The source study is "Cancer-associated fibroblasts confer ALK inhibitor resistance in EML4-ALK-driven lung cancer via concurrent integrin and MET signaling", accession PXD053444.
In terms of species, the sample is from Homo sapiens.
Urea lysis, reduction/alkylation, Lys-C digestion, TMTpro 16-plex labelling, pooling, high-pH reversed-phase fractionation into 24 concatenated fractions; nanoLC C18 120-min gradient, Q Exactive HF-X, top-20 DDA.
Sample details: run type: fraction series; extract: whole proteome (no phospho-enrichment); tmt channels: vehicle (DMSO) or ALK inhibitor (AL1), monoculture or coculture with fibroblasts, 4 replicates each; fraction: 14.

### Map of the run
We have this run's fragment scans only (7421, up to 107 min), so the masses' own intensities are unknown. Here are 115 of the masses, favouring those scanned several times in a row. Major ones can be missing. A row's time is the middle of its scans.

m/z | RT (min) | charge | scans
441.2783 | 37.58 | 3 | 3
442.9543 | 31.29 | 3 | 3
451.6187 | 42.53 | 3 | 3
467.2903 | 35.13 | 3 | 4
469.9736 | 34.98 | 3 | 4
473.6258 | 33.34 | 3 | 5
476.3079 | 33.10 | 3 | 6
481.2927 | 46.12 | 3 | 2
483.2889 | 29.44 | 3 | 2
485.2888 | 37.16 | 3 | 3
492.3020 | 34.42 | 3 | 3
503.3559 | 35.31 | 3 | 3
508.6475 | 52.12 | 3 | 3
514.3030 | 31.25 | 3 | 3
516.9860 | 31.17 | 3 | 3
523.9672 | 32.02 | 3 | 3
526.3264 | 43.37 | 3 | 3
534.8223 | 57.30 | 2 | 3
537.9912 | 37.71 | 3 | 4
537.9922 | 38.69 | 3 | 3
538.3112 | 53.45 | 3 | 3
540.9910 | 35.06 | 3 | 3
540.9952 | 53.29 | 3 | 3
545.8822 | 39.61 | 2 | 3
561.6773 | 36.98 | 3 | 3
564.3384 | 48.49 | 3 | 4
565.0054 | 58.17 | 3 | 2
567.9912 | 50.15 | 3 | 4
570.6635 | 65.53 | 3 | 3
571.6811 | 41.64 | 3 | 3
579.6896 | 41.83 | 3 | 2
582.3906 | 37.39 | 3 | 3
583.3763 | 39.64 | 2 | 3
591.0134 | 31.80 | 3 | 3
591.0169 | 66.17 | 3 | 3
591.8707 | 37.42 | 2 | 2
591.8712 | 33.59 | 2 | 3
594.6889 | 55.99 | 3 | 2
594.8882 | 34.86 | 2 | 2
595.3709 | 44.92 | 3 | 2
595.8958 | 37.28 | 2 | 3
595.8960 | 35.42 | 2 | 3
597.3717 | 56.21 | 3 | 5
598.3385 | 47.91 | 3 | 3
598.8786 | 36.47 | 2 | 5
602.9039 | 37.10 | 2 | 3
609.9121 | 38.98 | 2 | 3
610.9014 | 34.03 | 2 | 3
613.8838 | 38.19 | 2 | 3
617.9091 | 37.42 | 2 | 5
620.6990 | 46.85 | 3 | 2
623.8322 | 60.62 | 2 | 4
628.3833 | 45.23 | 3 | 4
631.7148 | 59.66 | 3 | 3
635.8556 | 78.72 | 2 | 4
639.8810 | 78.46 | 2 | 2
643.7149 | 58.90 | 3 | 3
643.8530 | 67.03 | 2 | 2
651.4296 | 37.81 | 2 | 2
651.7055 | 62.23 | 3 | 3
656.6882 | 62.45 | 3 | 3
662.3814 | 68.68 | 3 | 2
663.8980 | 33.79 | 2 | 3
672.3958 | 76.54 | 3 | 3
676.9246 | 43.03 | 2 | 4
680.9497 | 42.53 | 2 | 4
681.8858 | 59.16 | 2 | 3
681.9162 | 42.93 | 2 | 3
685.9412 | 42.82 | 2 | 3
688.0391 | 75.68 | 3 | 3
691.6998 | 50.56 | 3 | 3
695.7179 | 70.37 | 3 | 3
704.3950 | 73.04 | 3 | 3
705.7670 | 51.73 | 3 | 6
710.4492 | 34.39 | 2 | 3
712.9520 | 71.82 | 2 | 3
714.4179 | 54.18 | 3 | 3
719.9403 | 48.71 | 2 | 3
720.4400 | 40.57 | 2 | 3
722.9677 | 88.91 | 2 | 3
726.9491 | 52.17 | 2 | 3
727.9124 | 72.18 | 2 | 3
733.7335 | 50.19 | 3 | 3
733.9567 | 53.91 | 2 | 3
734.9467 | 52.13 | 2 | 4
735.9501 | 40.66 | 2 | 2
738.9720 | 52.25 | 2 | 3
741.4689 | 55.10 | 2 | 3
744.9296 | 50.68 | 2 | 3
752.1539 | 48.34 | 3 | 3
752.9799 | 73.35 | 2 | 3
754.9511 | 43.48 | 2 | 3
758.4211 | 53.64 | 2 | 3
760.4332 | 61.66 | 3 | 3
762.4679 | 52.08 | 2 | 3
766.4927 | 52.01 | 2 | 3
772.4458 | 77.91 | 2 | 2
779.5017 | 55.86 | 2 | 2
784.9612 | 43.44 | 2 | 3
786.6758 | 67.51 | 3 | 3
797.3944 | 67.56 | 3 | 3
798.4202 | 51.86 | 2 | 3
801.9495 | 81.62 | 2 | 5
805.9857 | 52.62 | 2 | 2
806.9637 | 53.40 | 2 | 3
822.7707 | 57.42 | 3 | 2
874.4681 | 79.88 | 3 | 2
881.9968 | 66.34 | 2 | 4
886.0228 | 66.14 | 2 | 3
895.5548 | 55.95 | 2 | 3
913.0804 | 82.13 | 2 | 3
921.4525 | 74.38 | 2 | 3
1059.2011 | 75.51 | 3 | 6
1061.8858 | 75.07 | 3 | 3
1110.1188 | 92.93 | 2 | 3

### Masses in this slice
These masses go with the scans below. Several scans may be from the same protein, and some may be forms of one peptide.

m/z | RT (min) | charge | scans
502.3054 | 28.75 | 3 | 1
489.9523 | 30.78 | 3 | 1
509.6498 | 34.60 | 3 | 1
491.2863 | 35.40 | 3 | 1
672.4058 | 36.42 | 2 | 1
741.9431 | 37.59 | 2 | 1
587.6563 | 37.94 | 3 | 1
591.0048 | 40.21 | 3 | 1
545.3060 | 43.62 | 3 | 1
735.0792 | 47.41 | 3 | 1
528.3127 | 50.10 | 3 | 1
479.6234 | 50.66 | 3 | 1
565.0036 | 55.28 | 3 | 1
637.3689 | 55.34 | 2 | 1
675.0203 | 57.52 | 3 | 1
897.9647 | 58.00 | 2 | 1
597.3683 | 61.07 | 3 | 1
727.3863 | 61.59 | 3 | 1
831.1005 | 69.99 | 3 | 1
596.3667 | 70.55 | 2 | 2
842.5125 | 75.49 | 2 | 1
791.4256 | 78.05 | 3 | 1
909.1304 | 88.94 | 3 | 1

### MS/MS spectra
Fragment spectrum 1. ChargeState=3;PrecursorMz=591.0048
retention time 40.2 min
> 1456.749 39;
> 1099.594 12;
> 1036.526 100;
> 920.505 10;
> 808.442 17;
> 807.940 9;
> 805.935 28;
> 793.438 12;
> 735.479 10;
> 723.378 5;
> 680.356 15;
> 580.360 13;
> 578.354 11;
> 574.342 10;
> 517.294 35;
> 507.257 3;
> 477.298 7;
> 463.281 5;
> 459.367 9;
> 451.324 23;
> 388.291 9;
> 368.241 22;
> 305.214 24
Peak annotations:
451.324	y_1
735.479	y_3
368.241	y_3++
517.294	b_2
680.356	b_3
793.438	b_4
1036.526	b_7
305.214	cleaved tag
Match: [TMTpro]-PDYLGADQRK[TMTpro]
Confidence in the match: secure, 98%

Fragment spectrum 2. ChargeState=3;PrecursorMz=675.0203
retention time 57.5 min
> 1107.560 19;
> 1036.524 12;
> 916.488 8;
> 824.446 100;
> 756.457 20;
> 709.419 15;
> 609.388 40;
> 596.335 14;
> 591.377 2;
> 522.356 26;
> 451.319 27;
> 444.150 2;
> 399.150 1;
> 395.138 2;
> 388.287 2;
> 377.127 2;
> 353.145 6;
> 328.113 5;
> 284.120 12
Peak annotations:
451.319	y_1
522.356	y_2
609.388	y_3
756.457	y_4
916.488	y_5
596.335	b_2
709.419	b_3
824.446	b_4
1036.524	b_6
1107.560	b_7
591.377	y_3-H2O
328.113	int(DPD)
377.127	int(C[Carbamidomethyl]FS-H2O)
395.138	int(C[Carbamidomethyl]FS)
399.150	int(DPDA)
Match: [TMTpro]-YQIDPDAC[Carbamidomethyl]FSAK[TMTpro]
Confidence in the match: secure, 99%

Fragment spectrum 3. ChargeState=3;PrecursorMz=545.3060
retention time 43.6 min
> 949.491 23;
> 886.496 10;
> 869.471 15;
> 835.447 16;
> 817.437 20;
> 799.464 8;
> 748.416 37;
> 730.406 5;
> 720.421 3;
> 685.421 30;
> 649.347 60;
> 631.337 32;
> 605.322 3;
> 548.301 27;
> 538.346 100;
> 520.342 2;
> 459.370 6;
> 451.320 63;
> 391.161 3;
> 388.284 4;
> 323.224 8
Peak annotations:
451.320	y_1
685.421	y_3
799.464	y_4
886.496	y_5
548.301	b_2
649.347	b_3
748.416	b_4
835.447	b_5
949.491	b_6
520.342	y_2-H2O
869.471	y_5-NH3
631.337	b_3-H2O
730.406	b_4-H2O
817.437	b_5-H2O
720.421	a_4
Match: [TMTpro]-QDTVSNFSK[TMTpro]
Confidence in the match: secure, 99%

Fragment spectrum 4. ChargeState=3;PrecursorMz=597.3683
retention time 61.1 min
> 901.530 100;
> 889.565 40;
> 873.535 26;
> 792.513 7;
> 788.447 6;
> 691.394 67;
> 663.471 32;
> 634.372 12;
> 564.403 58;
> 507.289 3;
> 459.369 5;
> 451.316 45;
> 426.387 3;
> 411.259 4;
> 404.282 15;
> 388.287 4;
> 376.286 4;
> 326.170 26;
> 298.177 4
Peak annotations:
451.316	y_1
564.403	y_2
663.471	y_3
792.513	y_4
889.565	y_5
404.282	b_1
634.372	b_3
691.394	b_4
788.447	b_5
901.530	b_6
376.286	a_1
873.535	a_6
326.170	int(PEV)
Match: [TMTpro]-VTEGPIPEVLK[TMTpro]
Confidence in the match: secure, 99%

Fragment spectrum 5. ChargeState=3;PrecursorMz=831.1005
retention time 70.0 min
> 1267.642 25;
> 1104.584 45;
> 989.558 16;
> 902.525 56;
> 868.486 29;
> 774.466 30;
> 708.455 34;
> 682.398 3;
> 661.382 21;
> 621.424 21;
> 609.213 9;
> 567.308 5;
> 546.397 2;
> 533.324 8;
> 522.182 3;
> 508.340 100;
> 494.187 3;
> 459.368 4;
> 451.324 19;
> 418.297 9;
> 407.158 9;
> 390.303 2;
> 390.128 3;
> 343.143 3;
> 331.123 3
Peak annotations:
451.324	y_1
508.340	y_2
621.424	y_3
708.455	y_4
868.486	y_5
418.297	b_1
533.324	b_2
661.382	b_3
774.466	b_4
902.525	b_5
989.558	b_6
1104.584	b_7
1267.642	b_8
390.303	a_1
331.123	int(QSD)
407.158	int(DYQ)
494.187	int(QSDY)
522.182	int(DYQD)
Match: [TMTpro]-IDQLQSDYQDLC[Carbamidomethyl]SIGK[TMTpro]
Confidence in the match: probable, 90%

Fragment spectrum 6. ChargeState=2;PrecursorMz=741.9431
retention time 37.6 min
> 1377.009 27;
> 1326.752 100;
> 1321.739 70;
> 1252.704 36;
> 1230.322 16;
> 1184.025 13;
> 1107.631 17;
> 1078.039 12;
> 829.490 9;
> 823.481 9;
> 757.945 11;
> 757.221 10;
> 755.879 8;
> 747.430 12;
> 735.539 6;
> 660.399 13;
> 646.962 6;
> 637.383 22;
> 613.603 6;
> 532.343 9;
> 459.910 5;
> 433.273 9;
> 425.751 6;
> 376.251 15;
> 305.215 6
Peak annotations:
637.383	y_3
823.481	y_5
1107.631	y_8
376.251	b_1
433.273	b_2
532.343	b_3
660.399	b_4
747.430	b_5
305.215	cleaved tag
Match: [TMTpro]-AGVQSVGEK[TMTpro]
Confidence in the match: secure, 99%

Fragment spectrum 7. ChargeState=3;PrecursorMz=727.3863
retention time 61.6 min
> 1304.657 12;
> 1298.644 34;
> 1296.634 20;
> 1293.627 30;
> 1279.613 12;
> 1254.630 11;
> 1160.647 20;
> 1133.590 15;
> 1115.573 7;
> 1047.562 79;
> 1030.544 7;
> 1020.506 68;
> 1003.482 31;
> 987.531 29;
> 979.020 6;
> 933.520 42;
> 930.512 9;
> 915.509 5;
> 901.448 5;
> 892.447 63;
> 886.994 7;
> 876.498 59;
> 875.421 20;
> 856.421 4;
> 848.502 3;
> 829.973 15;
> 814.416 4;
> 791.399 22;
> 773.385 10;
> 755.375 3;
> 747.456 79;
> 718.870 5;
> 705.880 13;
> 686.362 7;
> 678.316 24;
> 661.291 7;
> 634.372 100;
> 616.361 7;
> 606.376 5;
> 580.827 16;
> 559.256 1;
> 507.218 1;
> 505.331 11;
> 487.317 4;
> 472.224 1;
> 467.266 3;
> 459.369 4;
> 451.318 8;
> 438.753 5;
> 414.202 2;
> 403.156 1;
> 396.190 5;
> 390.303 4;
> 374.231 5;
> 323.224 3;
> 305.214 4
Peak annotations:
678.316	y_6
791.399	y_7
892.447	y_8
1020.506	y_9
1133.590	y_10
1304.657	y_12
505.331	b_2
634.372	b_3
747.456	b_4
876.498	b_5
933.520	b_6
1047.562	b_7
1160.647	b_8
829.973	b_12++
886.994	b_13++
930.512	b_14++
987.531	b_15++
661.291	y_6-NH3
773.385	y_7-H2O
875.421	y_8-NH3
1003.482	y_9-NH3
1115.573	y_10-H2O
487.317	b_2-H2O
616.361	b_3-H2O
915.509	b_6-H2O
1030.544	b_7-NH3
979.020	b_15-NH3++
390.303	a_1
606.376	a_3
848.502	a_5
403.156	int(NSNS)
472.224	int(RNSN)
305.214	cleaved tag
Match: [TMTpro]-ISELEGNLQTLRNSNST
Confidence in the match: secure, 99%

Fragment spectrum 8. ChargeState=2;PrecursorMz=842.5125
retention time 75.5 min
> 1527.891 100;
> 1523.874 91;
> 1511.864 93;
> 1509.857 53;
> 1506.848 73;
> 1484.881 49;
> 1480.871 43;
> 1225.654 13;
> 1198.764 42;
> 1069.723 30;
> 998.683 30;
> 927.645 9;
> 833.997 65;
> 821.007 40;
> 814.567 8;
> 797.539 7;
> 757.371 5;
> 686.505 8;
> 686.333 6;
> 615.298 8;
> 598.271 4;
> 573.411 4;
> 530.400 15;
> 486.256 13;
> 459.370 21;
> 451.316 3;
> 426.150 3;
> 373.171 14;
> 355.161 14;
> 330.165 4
Peak annotations: -
Match: unknown

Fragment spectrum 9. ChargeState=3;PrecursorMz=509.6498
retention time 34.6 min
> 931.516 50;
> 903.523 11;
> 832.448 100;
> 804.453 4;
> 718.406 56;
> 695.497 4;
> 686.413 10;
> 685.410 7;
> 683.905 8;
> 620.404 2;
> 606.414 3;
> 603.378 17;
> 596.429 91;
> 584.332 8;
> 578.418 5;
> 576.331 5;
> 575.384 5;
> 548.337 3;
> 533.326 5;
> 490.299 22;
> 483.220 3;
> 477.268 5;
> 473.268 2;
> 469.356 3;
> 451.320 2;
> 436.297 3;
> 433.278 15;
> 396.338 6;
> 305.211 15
Peak annotations: -
Match: no reliable match

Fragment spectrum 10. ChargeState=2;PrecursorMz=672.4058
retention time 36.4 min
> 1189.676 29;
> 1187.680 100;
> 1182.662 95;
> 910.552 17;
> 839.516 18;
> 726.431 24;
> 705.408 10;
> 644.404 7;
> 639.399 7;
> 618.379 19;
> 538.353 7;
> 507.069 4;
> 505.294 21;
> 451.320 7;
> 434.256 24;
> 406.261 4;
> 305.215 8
Peak annotations:
451.320	y_1
538.353	y_2
639.399	y_3
726.431	y_4
839.516	y_5
910.552	y_6
434.256	b_1
505.294	b_2
618.379	b_3
705.408	b_4
406.261	a_1
305.215	cleaved tag
Match: [TMTpro]-EAISTSK[TMTpro]
Confidence in the match: secure, 99%

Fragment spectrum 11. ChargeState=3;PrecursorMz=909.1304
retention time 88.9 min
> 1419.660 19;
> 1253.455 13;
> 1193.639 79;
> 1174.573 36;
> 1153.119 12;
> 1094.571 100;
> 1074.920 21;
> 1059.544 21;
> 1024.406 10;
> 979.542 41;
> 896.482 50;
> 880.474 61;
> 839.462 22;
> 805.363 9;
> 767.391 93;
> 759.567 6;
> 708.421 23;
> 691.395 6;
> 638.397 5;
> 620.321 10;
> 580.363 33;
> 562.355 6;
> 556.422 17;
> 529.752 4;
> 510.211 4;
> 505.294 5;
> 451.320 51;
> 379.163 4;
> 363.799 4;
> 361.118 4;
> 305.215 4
Peak annotations:
451.320	y_1
580.363	y_2
708.421	y_3
839.462	y_4
896.482	y_5
1059.544	y_6
1174.573	y_7
1419.660	y_9
505.294	b_2
620.321	b_3
767.391	b_4
880.474	b_5
979.542	b_6
1094.571	b_7
1193.639	b_8
562.355	y_2-H2O
691.395	y_3-NH3
361.118	int(NMD)
305.215	cleaved tag
Match: [TMTpro]-AEDFIVDVINMDYGMQEK[TMTpro]
Confidence in the match: secure, 99%

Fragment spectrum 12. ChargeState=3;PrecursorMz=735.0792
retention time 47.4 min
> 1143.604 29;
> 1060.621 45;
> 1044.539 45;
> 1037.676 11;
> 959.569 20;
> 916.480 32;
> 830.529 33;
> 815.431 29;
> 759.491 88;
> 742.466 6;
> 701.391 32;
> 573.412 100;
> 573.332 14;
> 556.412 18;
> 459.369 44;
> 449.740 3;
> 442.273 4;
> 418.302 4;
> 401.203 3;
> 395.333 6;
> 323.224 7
Peak annotations: -
Match: unknown

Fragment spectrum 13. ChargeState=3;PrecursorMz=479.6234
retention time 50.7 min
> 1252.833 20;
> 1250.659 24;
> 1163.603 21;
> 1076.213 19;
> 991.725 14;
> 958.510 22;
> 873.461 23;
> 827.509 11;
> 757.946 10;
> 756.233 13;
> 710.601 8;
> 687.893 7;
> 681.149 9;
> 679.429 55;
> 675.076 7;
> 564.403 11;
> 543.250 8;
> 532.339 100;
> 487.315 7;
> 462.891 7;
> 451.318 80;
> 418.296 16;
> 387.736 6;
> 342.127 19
Peak annotations:
451.318	y_1
564.403	y_2
679.429	y_3
418.296	b_1
532.339	b_2
873.461	b_5
342.127	int(PED)
Match: [TMTpro]-LNPEDIK[TMTpro]
Confidence in the match: secure, 98%

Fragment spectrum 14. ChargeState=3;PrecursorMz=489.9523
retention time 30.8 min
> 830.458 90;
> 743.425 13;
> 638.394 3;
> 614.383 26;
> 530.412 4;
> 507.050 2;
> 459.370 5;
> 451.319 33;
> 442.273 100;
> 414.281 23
Peak annotations:
451.319	y_1
614.383	y_2
743.425	y_3
830.458	y_4
442.273	b_1
638.394	b_3
414.281	a_1
Match: [TMTpro]-HPVSEYK[TMTpro]
Confidence in the match: secure, 99%

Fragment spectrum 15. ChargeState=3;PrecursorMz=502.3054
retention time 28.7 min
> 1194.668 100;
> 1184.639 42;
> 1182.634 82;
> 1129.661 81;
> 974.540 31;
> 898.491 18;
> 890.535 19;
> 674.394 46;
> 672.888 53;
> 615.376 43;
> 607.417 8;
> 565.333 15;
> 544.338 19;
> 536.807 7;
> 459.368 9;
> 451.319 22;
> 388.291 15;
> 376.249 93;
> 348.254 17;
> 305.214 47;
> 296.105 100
Peak annotations:
451.319	y_1
607.417	y_2
890.535	y_5
1129.661	y_8
565.333	y_8++
376.249	b_1
544.338	b_3
615.376	b_4
898.491	b_7
348.254	a_1
305.214	cleaved tag
Match: [TMTpro]-APAAPADRK[TMTpro]
Confidence in the match: probable, 90%

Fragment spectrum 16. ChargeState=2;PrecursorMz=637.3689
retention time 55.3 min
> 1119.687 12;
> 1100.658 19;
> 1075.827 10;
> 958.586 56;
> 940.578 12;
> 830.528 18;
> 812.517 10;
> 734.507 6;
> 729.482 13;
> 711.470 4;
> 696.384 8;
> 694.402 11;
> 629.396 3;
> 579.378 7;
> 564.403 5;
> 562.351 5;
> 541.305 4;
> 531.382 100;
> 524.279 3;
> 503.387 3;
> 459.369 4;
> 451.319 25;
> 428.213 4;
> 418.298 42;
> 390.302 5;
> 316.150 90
Peak annotations:
316.150	y_3
418.298	b_1
531.382	b_2
729.482	b_4
830.528	b_5
958.586	b_6
711.470	b_4-H2O
812.517	b_5-H2O
940.578	b_6-H2O
390.302	a_1
503.387	a_2
428.213	int(PTTQ)
Match: [TMTpro]-IIPTTQPAE
Confidence in the match: secure, 98%

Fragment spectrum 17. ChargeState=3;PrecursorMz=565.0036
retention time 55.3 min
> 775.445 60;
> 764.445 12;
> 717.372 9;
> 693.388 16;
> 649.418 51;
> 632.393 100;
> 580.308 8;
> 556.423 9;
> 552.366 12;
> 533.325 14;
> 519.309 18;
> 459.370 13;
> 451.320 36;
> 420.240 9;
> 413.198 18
Peak annotations:
451.320	y_1
552.366	y_2
649.418	y_3
764.445	y_4
420.240	b_1
519.309	b_2
632.393	b_3
Match: [TMTpro]-DVLPTVDPTK[TMTpro]
Confidence in the match: secure, 99%

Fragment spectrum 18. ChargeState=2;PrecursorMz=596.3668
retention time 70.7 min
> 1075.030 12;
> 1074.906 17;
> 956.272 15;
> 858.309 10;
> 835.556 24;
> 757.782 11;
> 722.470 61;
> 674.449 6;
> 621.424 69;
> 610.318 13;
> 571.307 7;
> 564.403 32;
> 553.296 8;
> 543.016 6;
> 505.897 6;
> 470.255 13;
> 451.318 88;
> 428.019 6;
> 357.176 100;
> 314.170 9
Peak annotations:
451.318	y_1
564.403	y_2
621.424	y_3
722.470	y_4
835.556	y_5
357.176	b_3
470.255	b_4
571.307	b_5
553.296	b_5-H2O
610.318	b_6-H2O
Match: INELTGIK[TMTpro]
Confidence in the match: secure, 99%

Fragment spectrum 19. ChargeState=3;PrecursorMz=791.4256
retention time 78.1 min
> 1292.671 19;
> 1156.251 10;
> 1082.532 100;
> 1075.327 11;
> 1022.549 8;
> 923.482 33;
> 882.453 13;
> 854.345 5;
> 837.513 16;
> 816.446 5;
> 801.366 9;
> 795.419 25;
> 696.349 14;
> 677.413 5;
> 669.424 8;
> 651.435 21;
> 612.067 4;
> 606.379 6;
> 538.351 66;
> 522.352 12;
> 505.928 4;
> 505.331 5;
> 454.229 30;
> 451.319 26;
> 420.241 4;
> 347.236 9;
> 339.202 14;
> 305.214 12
Peak annotations:
451.319	y_1
538.351	y_2
651.435	y_3
837.513	y_4
420.241	b_1
696.349	b_3
795.419	b_4
882.453	b_5
1082.532	b_7
1292.671	b_9
339.202	int(PIQ)
454.229	int(PIQD)
305.214	cleaved tag
Match: [TMTpro]-DFEVSAEPIQDWLSK[TMTpro]
Confidence in the match: secure, 99%

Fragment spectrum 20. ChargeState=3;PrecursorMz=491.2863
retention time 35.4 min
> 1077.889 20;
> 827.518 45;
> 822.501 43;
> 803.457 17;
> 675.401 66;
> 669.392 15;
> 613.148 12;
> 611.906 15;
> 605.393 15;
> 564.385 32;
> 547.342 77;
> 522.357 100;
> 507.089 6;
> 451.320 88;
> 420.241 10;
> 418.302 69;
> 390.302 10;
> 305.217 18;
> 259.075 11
Peak annotations:
451.320	y_1
522.357	y_2
669.392	y_3
418.302	b_1
547.342	b_2
675.401	b_3
803.457	b_4
605.393	y_3-CH4SO
390.302	a_1
305.217	cleaved tag
Match: [TMTpro]-LEQQM[Oxidation]AK[TMTpro]
Confidence in the match: secure, 99%

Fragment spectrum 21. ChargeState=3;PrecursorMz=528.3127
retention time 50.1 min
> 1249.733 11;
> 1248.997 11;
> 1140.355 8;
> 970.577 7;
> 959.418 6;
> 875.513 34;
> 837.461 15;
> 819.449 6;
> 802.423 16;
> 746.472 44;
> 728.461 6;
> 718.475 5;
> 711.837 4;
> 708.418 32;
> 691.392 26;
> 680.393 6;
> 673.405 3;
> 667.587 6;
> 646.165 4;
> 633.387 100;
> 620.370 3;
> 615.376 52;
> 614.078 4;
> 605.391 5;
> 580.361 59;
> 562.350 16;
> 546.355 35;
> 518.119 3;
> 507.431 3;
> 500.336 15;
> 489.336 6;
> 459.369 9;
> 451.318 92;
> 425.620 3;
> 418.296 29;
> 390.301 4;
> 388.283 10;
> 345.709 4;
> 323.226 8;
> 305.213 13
Peak annotations:
451.318	y_1
580.361	y_2
708.418	y_3
837.461	y_4
418.296	b_1
546.355	b_2
633.387	b_3
746.472	b_4
875.513	b_5
562.350	y_2-H2O
691.392	y_3-NH3
345.709	y_3-H2O++
819.449	y_4-H2O
615.376	b_3-H2O
728.461	b_4-H2O
390.301	a_1
605.391	a_3
718.475	a_4
305.213	cleaved tag
Match: [TMTpro]-LQSLEQEK[TMTpro]
Confidence in the match: secure, 99%

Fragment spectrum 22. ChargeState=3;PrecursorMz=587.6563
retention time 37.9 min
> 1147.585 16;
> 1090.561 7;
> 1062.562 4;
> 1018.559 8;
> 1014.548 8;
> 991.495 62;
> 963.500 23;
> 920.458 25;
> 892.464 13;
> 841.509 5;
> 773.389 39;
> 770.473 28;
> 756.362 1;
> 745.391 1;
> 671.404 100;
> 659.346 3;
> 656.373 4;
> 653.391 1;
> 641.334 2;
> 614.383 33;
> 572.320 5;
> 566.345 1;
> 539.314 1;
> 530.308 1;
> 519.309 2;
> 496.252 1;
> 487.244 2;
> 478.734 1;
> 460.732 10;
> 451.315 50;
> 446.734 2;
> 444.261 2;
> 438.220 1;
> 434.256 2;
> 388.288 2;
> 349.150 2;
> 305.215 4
Peak annotations:
451.315	y_1
614.383	y_2
671.404	y_3
770.473	y_4
841.509	y_5
444.261	b_4
572.320	b_5
659.346	b_6
773.389	b_7
920.458	b_8
460.732	b_8++
991.495	b_9
496.252	b_9++
1090.561	b_10
1147.585	b_11
653.391	y_3-H2O
641.334	b_6-H2O
756.362	b_7-NH3
487.244	b_9-H2O++
745.391	a_7
892.464	a_8
963.500	a_9
1062.562	a_10
349.150	int(SNF)
305.215	cleaved tag
Match: SRVTQSNFAVGYK[TMTpro]
Confidence in the match: secure, 99%

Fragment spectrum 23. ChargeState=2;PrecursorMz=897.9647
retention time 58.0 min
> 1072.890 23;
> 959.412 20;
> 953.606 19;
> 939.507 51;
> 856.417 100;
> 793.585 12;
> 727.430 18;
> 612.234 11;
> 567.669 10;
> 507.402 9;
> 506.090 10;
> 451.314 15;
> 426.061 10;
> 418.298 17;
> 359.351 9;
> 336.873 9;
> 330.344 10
Peak annotations:
451.314	y_1
727.430	y_3
939.507	y_5
418.298	b_1
856.417	b_4
Match: [TMTpro]-LC[Carbamidomethyl]YDPDFEK[TMTpro]
Confidence in the match: probable, 95%

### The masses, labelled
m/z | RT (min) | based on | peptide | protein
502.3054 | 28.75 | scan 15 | [TMTpro]-APAAPADRK[TMTpro] | ZC3H18
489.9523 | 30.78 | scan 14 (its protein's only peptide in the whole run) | [TMTpro]-HPVSEYK[TMTpro] | COLGALT1 (rests on one peptide)
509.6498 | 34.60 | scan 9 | not assigned | -
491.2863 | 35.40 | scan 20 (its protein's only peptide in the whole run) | [TMTpro]-LEQQM[Oxidation]AK[TMTpro] | CORO1C (rests on one peptide)
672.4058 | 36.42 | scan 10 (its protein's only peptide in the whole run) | [TMTpro]-EAISTSK[TMTpro] | SNAP29 (rests on one peptide)
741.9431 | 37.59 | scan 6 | [TMTpro]-AGVQSVGEK[TMTpro] | ZC3H18
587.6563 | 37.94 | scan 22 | SRVTQSNFAVGYK[TMTpro] | VDAC1
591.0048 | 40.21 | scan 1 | [TMTpro]-PDYLGADQRK[TMTpro] | PSMC2
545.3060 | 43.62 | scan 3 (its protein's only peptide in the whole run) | [TMTpro]-QDTVSNFSK[TMTpro] | CRAT (rests on one peptide)
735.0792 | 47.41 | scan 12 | not assigned | -
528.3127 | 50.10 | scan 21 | [TMTpro]-LQSLEQEK[TMTpro] | PPP1R9B
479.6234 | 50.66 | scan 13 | [TMTpro]-LNPEDIK[TMTpro] | ACLY
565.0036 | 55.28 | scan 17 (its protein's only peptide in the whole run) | [TMTpro]-DVLPTVDPTK[TMTpro] | FAM177A1 (rests on one peptide)
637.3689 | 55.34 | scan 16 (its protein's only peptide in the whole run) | [TMTpro]-IIPTTQPAE | OSBPL11 (rests on one peptide)
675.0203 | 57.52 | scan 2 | [TMTpro]-YQIDPDAC[Carbamidomethyl]FSAK[TMTpro] | VDAC1
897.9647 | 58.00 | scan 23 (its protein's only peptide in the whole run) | [TMTpro]-LC[Carbamidomethyl]YDPDFEK[TMTpro] | GSTM2 (or a close relative) (rests on one peptide)
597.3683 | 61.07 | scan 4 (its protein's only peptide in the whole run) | [TMTpro]-VTEGPIPEVLK[TMTpro] | CTSD (rests on one peptide)
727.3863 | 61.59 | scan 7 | [TMTpro]-ISELEGNLQTLRNSNST | PPP1R9B
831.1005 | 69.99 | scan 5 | [TMTpro]-IDQLQSDYQDLC[Carbamidomethyl]SIGK[TMTpro] | SYNE1
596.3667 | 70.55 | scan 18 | INELTGIK[TMTpro] | PSMC2
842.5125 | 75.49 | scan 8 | not assigned | -
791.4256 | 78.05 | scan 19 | [TMTpro]-DFEVSAEPIQDWLSK[TMTpro] | SYNE1
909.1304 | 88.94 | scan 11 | [TMTpro]-AEDFIVDVINMDYGMQEK[TMTpro] | SAMHD1

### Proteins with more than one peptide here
- Scans 1 and 18: 2 peptides of 26S proteasome regulatory subunit 7 (PSMC2, P35998). These scans cover residues 2-11 and 59-66 of its 433 residues.
- Scans 2 and 22: 2 peptides of Non-selective voltage-gated ion channel VDAC1 (VDAC1, P21796). These scans cover residues 162-174 and 225-236 of its 283 residues.
- Scans 5 and 19: 2 peptides of Nesprin-1 (SYNE1, Q8NF91). These scans cover residues 3177-3191 and 3896-3911 of its 8797 residues.
- Scans 6 and 15: 2 peptides of Zinc finger CCCH domain-containing protein 18 (ZC3H18, Q86VM9). These scans cover residues 169-177 and 881-889 of its 953 residues.
- Scans 7 and 21: 2 peptides of Neurabin-2 (PPP1R9B, Q96SB3). These scans cover residues 692-699 and 801-817 of its 817 residues.